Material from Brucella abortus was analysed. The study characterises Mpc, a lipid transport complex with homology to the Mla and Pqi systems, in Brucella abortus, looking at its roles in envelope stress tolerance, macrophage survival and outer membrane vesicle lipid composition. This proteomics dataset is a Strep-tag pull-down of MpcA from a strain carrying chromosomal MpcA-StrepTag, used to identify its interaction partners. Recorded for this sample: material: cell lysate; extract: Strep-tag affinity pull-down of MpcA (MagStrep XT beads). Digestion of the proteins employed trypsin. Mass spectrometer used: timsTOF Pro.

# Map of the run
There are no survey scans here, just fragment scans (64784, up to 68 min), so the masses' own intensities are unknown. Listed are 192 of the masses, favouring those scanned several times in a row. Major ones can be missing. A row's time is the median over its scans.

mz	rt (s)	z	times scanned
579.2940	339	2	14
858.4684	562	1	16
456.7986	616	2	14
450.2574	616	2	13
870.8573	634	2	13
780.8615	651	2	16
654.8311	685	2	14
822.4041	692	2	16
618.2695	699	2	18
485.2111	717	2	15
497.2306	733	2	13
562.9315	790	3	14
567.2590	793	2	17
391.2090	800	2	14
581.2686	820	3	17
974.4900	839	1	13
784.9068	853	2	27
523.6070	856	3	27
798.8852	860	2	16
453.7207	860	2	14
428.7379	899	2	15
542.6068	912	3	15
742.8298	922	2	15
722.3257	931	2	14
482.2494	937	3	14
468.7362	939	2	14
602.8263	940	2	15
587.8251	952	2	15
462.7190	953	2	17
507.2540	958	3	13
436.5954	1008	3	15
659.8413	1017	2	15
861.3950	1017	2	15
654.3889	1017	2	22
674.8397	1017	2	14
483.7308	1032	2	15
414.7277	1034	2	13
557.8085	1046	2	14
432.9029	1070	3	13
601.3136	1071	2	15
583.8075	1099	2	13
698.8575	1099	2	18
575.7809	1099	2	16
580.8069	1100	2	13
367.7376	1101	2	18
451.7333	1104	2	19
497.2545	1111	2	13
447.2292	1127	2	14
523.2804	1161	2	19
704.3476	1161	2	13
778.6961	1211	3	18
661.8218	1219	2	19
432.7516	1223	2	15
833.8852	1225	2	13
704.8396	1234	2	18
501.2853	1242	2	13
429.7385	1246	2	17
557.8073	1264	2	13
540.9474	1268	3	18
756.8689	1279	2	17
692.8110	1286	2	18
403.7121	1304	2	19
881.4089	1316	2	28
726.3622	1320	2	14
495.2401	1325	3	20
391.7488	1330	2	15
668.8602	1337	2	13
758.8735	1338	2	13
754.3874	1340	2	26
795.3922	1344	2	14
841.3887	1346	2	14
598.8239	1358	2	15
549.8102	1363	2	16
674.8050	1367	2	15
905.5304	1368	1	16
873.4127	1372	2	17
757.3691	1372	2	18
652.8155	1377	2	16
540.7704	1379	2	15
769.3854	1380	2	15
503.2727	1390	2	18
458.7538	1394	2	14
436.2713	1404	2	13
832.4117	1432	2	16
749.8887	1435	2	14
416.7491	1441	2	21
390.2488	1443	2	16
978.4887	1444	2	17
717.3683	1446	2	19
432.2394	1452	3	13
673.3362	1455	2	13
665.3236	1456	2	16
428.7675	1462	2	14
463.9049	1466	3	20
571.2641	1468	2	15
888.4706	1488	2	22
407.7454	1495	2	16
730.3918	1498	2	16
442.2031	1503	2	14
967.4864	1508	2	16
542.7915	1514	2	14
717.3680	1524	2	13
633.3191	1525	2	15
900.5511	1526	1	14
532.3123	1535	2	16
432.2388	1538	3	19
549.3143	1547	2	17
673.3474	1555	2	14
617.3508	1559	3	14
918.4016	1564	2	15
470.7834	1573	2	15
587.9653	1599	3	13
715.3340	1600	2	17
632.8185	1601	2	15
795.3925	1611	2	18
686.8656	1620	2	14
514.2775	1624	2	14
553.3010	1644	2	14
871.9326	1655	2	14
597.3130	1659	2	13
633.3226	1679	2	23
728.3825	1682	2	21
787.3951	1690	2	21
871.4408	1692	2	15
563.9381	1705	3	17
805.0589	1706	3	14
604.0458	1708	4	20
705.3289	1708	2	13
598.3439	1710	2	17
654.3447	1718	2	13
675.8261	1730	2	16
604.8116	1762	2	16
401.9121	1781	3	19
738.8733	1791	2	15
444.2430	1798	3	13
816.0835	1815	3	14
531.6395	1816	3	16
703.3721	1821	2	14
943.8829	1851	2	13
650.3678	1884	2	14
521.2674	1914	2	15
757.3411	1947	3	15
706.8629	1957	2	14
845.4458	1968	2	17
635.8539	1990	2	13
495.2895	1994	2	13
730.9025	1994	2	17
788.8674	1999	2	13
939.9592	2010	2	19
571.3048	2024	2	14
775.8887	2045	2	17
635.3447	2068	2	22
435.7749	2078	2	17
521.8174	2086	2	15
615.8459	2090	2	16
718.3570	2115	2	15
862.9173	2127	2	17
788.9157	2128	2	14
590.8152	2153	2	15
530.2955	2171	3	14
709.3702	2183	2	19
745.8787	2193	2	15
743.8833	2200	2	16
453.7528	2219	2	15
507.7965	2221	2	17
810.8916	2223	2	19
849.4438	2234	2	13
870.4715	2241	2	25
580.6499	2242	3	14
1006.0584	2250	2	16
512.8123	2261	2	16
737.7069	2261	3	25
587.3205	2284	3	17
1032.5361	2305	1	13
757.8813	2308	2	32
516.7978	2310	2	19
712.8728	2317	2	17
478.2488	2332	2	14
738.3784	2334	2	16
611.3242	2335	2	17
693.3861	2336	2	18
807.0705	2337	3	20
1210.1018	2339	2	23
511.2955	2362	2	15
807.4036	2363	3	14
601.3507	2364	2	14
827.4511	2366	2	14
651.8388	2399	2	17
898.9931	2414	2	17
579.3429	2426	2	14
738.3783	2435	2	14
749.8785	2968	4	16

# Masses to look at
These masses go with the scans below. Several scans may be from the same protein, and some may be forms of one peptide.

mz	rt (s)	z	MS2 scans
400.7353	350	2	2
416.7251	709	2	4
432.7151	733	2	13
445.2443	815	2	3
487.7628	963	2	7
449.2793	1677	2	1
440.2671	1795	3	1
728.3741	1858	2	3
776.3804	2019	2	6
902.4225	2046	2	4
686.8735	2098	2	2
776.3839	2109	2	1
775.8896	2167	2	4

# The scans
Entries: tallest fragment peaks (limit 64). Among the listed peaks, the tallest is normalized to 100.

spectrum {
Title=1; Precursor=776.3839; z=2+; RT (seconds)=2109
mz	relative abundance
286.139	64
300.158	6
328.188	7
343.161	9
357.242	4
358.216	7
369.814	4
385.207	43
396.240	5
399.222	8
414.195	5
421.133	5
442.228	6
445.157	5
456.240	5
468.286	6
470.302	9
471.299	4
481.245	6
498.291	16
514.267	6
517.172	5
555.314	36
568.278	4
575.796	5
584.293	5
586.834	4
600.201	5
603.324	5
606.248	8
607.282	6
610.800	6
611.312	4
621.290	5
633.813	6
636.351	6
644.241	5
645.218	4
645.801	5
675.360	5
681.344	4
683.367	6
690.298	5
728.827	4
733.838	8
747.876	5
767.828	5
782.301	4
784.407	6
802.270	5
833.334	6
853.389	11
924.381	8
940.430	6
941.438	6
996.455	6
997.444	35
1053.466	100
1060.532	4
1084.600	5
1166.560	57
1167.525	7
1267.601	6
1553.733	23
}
Interpretation: DAVVLGGSTDNEFVK via the M+1 peak, 0.35 / DAVVLGGSTDN(+0.98)EFVK, 0.30
A deamidated peptide is hard to tell from a heavier isotope of the unmodified one.
Protein: Alkyl hydroperoxide reductase C (ahpC, Q578J3), if the peptide is right
Annotated peaks, assuming the first: 1053.466: y10+; 286.139: b3+; 1166.560: y11+; 385.207: b4+; 555.314: b6+; 498.291: b5+; 996.455: y9+; 681.344: b8-H2O+

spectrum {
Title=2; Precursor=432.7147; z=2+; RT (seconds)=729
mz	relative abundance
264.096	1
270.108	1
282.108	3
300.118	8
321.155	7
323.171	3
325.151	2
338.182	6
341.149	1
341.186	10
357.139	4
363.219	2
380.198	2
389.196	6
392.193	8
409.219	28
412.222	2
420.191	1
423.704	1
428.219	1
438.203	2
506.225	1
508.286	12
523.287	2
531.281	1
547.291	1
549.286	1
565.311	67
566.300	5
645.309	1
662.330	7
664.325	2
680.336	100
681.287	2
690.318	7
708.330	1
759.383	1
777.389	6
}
Interpretation: SPDGVAYR, 0.99
Protein: Alkyl hydroperoxide reductase C (ahpC, Q578J3)
Annotated peaks: 680.336: y6+; 565.311: y5+; 409.219: y3+; 508.286: y4+; 300.118: b3+; 392.193: y3-NH3+; 662.330: y6-H2O+; 690.318: b7+; 321.155: y2-NH3+; 338.182: y2+; 389.196: y7++; 777.389: y7+; 357.139: b4+; 282.108: b3-H2O+; 380.198: y7-H2O++; 438.203: b5-H2O+; 423.704: prec-H2O++; 270.108: internal PDG; 759.383: y7-H2O+

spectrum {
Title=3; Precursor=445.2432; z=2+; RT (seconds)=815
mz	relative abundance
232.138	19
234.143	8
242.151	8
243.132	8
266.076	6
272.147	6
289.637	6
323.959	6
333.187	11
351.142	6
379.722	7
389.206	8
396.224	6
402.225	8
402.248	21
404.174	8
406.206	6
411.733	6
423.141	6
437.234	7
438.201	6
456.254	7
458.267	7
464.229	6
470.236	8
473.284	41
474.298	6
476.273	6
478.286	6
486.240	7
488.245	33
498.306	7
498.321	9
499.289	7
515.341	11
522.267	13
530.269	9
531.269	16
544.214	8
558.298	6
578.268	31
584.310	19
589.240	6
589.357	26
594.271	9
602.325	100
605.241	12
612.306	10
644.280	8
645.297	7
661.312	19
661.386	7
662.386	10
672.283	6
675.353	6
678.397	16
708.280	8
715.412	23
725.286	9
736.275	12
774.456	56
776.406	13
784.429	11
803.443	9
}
Interpretation: SSIEAQVR, 0.95
Protein: Heat-inducible transcription repressor HrcA (hrcA, Q57FK4)
Annotated peaks: 602.325: y5+; 473.284: y4+; 488.245: b5+; 715.412: y6+; 402.248: y3+; 584.310: y5-H2O+; 784.429: y7-H2O+; 456.254: y4-NH3+

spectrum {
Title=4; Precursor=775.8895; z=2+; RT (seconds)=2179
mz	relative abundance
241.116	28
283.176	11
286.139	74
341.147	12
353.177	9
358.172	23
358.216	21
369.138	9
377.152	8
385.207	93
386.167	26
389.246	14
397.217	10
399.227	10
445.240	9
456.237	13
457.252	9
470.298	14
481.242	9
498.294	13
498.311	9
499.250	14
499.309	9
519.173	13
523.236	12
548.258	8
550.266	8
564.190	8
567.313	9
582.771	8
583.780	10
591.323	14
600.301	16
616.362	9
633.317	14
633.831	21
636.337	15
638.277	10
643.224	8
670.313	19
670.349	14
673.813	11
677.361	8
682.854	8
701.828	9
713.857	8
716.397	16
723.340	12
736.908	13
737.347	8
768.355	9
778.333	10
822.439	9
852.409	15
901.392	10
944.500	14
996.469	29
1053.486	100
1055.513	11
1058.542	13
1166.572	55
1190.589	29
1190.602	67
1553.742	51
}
Interpretation: DAVVLGGSTDNEFVK, 0.99
Protein: Alkyl hydroperoxide reductase C (ahpC, Q578J3)
Annotated peaks: 1053.486: y10+; 385.207: b4+; 286.139: b3+; 1166.572: y11+; 996.469: y9+; 852.409: y7+; 636.337: y5+; 470.298: a5+; 633.317: y12++; 498.294: b5+; 583.780: y11++; 682.854: y13++

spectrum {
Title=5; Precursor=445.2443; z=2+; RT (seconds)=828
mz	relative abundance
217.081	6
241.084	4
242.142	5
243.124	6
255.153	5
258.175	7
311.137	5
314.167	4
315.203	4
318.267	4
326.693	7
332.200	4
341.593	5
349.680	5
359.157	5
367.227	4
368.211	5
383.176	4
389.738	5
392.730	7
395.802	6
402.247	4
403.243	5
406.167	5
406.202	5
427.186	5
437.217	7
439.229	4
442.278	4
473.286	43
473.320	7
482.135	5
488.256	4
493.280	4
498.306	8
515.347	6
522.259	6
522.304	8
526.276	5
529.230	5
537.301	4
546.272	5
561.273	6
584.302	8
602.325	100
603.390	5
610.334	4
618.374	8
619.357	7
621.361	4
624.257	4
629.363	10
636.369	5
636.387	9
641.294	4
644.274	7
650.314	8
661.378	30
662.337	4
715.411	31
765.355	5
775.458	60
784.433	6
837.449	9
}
The same precursor as scan 3 and at about the same time. Recurring here: that scan's y3+, y4+, y5+ and y6+.
Interpretation: SSIEAQVR, 0.90
Protein: Heat-inducible transcription repressor HrcA (hrcA, Q57FK4)
Annotated peaks: 602.325: y5+; 473.286: y4+; 715.411: y6+; 784.433: y7-H2O+; 402.247: y3+

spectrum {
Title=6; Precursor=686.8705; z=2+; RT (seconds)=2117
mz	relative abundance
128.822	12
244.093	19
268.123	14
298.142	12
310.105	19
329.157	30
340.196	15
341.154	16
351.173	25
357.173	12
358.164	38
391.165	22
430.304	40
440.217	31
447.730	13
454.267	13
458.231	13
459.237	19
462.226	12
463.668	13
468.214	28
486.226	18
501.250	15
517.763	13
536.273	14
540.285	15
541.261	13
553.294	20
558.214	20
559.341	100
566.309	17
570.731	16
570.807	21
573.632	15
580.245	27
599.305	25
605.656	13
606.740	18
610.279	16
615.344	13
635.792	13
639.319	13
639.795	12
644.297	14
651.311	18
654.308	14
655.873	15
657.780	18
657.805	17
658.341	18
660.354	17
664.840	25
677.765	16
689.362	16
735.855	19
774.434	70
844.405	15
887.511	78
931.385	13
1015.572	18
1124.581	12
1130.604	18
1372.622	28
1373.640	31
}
Interpretation: ELDQLSQELVAK, 0.99
Protein: Heat-inducible transcription repressor HrcA (hrcA, Q57FK4)
Annotated peaks: 559.341: y5+; 887.511: y8+; 774.434: y7+; 430.304: y4+; 358.164: b3+; 468.214: b4-H2O+; 599.305: b5+; 486.226: b4+; 1015.572: y9+; 1130.604: y10+; 357.173: internal LDQ

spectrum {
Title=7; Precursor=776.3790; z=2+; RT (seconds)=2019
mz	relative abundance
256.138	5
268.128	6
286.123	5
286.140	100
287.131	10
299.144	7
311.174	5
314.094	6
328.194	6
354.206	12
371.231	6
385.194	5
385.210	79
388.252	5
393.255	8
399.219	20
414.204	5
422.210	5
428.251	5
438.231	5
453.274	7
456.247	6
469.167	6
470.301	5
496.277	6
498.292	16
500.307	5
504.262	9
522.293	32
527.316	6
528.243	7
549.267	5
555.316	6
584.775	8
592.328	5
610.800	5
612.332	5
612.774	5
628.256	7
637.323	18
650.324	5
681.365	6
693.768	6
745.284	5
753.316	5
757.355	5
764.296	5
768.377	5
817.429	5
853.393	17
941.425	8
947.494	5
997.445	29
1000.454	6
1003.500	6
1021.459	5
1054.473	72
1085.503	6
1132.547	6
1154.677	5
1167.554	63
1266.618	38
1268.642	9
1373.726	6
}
Relative to scan 4, the neutral mass is about 0.98 Da heavier. Shared peaks include that scan's b3+, b4+ and b5+. Moved by the same mass: scan 4's y5+ to 637.323, y7+ to 853.393, y9+ to 997.445, y10+ to 1054.473, y11+ to 1167.554.
Interpretation: DAVVLGGSTDN(+0.98)EFVK, 0.99
Protein: Alkyl hydroperoxide reductase C (ahpC, Q578J3)
Annotated peaks: 286.140: b3+; 385.210: b4+; 1054.473: y10+; 1167.554: y11+; 1266.618: y12+; 522.293: y4+; 997.445: y9+; 637.323: y5+; 853.393: y7+; 498.292: b5+; 393.255: y3+; 268.128: b3-H2O+; 527.316: a6+; 555.316: b6+; 681.365: b8-H2O+; 470.301: a5+; 612.332: b7+

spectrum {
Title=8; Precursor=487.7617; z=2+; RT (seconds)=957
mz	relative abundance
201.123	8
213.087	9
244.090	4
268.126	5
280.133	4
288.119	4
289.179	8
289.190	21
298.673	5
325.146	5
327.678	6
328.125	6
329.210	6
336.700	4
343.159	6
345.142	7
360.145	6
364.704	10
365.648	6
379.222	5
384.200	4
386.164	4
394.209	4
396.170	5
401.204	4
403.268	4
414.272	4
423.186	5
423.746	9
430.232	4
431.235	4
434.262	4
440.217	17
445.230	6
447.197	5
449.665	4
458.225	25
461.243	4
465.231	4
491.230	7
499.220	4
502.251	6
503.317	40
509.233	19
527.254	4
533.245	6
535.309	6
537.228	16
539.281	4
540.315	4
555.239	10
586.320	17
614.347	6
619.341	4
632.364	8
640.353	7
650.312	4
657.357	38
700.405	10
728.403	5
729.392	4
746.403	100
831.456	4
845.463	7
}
Interpretation: EVGGETLKAA, 0.99
Protein: Alkyl hydroperoxide reductase C (ahpC, Q578J3)
Annotated peaks: 746.403: y8+; 503.317: y5+; 289.190: y3+; 555.239: b6-H2O+; 364.704: y8-H2O++; 632.364: y6+; 201.123: a2+; 845.463: y9+; 345.142: internal GGET; 343.159: b4+; 614.347: y6-H2O+; 728.403: y8-H2O+; 325.146: b4-H2O+; 268.126: b3-H2O+; 244.090: internal GGE; 401.204: internal GETL; 288.119: internal GET; 414.272: internal TLKA; 729.392: y8-NH3+

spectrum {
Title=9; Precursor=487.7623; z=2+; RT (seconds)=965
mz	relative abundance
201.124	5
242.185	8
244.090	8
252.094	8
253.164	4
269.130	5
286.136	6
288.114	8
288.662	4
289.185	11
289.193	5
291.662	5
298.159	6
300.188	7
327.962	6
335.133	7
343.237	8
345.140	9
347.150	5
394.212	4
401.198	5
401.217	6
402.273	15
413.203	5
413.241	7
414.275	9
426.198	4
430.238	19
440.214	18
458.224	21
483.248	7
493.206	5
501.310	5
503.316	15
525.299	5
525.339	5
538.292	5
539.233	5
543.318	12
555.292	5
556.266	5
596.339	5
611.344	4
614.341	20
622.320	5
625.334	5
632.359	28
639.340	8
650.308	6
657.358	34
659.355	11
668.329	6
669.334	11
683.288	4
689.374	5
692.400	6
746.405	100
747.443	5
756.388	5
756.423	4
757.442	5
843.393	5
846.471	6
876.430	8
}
Same precursor as scan 8 and at about the same time. The peaks in common include scan 8's y3+, y5+, y6+ and y8+.
Interpretation: EVGGETLKAA, 0.99
Protein: Alkyl hydroperoxide reductase C (ahpC, Q578J3)
Annotated peaks: 746.405: y8+; 632.359: y6+; 614.341: y6-H2O+; 503.316: y5+; 402.273: y4+; 289.185: y3+; 345.140: internal GGET; 244.090: internal GGE; 286.136: b3+; 668.329: b7-H2O+; 201.124: a2+; 401.198: internal GETL; 689.374: y7+

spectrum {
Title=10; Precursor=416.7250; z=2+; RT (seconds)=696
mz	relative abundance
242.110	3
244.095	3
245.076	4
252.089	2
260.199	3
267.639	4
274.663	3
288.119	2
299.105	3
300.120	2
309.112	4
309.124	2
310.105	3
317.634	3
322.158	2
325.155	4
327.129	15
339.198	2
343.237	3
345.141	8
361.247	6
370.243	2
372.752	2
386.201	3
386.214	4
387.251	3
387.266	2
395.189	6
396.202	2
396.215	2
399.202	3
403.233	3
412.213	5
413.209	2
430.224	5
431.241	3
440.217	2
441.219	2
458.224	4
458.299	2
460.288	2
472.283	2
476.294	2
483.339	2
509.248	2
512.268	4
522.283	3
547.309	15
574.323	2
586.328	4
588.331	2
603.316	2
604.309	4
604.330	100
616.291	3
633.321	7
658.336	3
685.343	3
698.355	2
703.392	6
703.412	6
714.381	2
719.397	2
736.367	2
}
Relative to scan 8, the neutral mass is about 142.07 Da lighter. Shifted by that mass: that scan's y5+ to 361.247 (y3+ here), y8+ to 604.330 (y6+ here), y9+ to 703.392 (y7+ here).
Interpretation: EVGGETLK, 0.99
Protein: Alkyl hydroperoxide reductase C (ahpC, Q578J3)
Annotated peaks: 604.330: y6+; 547.309: y5+; 345.141: internal GGET; 703.392: y7+; 361.247: y3+; 586.328: y6-H2O+; 325.155: b4-H2O+; 343.237: y3-H2O+; 244.095: internal GGE; 260.199: y2+; 288.119: internal GET; 472.283: y4-H2O+

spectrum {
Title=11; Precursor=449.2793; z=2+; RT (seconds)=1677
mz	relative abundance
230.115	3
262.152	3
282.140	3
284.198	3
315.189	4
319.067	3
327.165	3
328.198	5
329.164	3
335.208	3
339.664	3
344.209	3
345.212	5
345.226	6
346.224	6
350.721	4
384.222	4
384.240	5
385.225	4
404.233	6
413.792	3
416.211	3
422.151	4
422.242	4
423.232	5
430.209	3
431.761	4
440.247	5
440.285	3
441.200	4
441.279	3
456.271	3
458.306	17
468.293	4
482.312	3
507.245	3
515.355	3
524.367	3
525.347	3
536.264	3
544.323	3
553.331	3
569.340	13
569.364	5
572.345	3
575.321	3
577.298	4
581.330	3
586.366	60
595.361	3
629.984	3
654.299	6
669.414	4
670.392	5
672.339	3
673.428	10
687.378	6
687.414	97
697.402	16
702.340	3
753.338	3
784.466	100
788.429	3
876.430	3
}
Interpretation: LPTQIGLR, 0.99
Protein: Heat-inducible transcription repressor HrcA (hrcA, Q57FK4)
Annotated peaks: 784.466: y7+; 687.414: y6+; 586.366: y5+; 458.306: y4+; 569.340: y5-NH3+; 345.226: y3+; 670.392: y6-NH3+; 328.198: y3-NH3+; 440.247: b4+; 669.414: y6-H2O+; 384.222: y7-NH3++; 422.242: b4-H2O+; 284.198: a3+; 553.331: b5+; 335.208: y6-H2O++; 344.209: y6++; 441.279: y4-NH3+; 327.165: internal PTQ

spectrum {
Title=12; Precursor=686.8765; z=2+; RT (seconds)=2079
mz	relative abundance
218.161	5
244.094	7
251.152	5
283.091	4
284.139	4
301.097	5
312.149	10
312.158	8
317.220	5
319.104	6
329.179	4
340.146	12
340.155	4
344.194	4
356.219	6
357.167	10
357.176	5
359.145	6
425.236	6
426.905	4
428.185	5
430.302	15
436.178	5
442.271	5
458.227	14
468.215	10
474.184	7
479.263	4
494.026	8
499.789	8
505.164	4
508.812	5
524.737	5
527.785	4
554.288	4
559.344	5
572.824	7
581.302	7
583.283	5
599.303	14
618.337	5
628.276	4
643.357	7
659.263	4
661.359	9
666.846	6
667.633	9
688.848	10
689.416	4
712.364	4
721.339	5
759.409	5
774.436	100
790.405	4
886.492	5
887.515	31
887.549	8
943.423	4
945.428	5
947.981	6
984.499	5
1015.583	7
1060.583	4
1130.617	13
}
Same precursor as scan 6. The peaks in common include that scan's b5+, y4+, y5+, y7+, y8+, y9+ and y10+.
Interpretation: ELDQLSQELVAK, 0.90
Protein: Heat-inducible transcription repressor HrcA (hrcA, Q57FK4)
Annotated peaks: 774.436: y7+; 887.515: y8+; 430.302: y4+; 599.303: b5+; 458.227: internal LSQE; 1130.617: y10+; 340.146: b3-H2O+; 468.215: b4-H2O+; 499.789: y9-NH3++; 581.302: b5-H2O+; 244.094: internal DQ; 1015.583: y9+; 357.176: internal LDQ; 559.344: y5+; 317.220: y3+; 943.423: b8+

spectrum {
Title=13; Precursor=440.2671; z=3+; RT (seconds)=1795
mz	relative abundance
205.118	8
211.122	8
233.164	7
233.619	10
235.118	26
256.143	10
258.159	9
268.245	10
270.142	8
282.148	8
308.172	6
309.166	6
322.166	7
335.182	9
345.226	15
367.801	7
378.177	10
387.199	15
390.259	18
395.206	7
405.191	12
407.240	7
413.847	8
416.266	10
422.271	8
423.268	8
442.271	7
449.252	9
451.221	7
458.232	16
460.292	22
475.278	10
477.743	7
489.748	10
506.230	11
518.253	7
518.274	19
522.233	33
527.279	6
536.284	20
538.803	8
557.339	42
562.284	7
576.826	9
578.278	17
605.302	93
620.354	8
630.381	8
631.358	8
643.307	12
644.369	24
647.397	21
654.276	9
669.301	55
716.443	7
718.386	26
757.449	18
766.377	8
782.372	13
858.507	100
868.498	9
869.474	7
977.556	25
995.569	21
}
Interpretation: LLPHTLSPATIR, 0.99
Protein: Heat-inducible transcription repressor HrcA (hrcA, Q57FK4)
Annotated peaks: 858.507: y8+; 557.339: y5+; 977.556: y9-H2O+; 644.369: y6+; 460.292: y4+; 995.569: y9+; 536.284: internal PHTLS; 757.449: y7+; 449.252: internal LPHT; 442.271: y4-H2O+

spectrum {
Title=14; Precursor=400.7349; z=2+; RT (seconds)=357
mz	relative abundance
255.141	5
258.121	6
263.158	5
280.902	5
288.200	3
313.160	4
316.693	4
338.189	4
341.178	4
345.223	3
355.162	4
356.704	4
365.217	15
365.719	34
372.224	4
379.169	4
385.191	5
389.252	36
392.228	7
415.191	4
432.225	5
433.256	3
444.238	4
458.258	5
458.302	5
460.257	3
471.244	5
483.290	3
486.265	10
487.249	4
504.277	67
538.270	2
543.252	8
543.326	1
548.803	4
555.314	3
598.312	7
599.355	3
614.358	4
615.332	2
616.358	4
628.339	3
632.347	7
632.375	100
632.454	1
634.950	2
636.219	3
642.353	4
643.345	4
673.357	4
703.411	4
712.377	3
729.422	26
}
Interpretation: APKDTLR, 0.99
Protein: Alkyl hydroperoxide reductase C (ahpC, Q578J3)
Annotated peaks: 632.375: y5+; 504.277: y4+; 389.252: y3+; 729.422: y6+; 365.217: y6++; 486.265: y4-H2O+; 392.228: prec-NH3++; 458.258: internal KDTL; 356.704: y6-NH3++; 614.358: y5-H2O+; 316.693: y5++; 372.224: y3-NH3+; 487.249: y4-NH3+; 288.200: y2+; 555.314: internal PKDTL

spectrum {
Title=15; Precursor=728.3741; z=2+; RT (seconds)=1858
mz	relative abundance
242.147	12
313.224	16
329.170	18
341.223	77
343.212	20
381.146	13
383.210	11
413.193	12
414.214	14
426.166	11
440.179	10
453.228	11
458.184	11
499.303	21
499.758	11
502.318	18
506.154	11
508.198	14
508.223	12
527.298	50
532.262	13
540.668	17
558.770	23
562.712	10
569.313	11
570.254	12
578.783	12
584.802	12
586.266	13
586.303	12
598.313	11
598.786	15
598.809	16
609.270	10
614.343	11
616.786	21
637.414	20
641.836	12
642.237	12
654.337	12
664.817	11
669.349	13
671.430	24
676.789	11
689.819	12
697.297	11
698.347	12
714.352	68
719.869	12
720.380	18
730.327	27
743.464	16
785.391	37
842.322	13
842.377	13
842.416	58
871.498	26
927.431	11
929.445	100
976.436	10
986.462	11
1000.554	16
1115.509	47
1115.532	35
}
Interpretation: GLAVWSGAGADQPAR, 0.99
Protein: Heat-inducible transcription repressor HrcA (hrcA, Q57FK4)
Annotated peaks: 929.445: y10+; 341.223: b4+; 714.352: y7+; 842.416: y9+; 527.298: b5+; 785.391: y8+; 1115.532: y11+; 499.303: a5+; 343.212: y3+; 313.224: a4+; 598.786: y12-H2O++; 719.869: prec-NH3++; 586.303: y5+; 242.147: b3+; 413.193: y9-NH3++

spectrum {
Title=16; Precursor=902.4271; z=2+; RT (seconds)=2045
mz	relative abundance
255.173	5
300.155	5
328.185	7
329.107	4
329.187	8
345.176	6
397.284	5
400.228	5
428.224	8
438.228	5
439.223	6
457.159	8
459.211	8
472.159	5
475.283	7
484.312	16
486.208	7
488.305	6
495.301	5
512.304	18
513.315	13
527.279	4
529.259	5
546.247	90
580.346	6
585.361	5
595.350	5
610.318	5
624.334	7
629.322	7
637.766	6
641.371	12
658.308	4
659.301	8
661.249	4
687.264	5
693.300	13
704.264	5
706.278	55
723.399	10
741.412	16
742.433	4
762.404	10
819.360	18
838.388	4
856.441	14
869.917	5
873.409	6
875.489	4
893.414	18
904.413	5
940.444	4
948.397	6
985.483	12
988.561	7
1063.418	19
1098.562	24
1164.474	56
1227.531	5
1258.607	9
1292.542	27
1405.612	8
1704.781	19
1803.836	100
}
Interpretation: VLDALQTDELC(+57.02)PC(+57.02)NR, 0.99
Protein: Alkyl hydroperoxide reductase C (ahpC, Q578J3)
Annotated peaks: 1803.836: prec+; 546.247: y4+; 1164.474: y9+; 706.278: y5+; 1292.542: y10+; 1098.562: b10+; 1063.418: y8+; 1704.781: y14+; 512.304: b5+; 893.414: prec-H2O++; 819.360: y6+; 741.412: b7+; 484.312: a5+; 856.441: b8+; 985.483: b9+; 723.399: b7-H2O+; 1258.607: b11+; 1405.612: y11+; 459.211: internal TDEL; 328.185: b3+; 637.766: y10-H2O++; 948.397: y7+; 300.155: internal LDA

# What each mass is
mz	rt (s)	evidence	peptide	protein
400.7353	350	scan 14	APKDTLR	ahpC
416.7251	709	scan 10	EVGGETLK	ahpC
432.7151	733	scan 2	SPDGVAYR	ahpC
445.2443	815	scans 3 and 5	SSIEAQVR	hrcA
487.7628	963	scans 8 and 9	EVGGETLKAA	ahpC
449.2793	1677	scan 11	LPTQIGLR	hrcA
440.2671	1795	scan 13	LLPHTLSPATIR	hrcA
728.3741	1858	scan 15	GLAVWSGAGADQPAR	hrcA
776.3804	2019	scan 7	DAVVLGGSTDN(+0.98)EFVK	ahpC
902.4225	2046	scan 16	VLDALQTDELC(+57.02)PC(+57.02)NR	ahpC
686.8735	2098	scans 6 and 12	ELDQLSQELVAK	hrcA
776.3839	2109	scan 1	DAVVLGGSTDNEFVK via the M+1 peak (only a guess)	ahpC, if the peptide is right
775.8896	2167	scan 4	DAVVLGGSTDNEFVK	ahpC

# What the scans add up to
- Scans 2, 4, 7, 8, 9, 10, 14 and 16: 6 peptides of Alkyl hydroperoxide reductase C (ahpC, Q578J3). These scans cover residues 75-89, 122-129 and 153-184 of its 184 residues. Scan 1 may belong here too.
- Scans 3, 5, 6, 11, 12, 13 and 15: 5 peptides of Heat-inducible transcription repressor HrcA (hrcA, Q57FK4). These scans cover residues 61-72, 94-101, 119-126 and 237-263 of its 374 residues.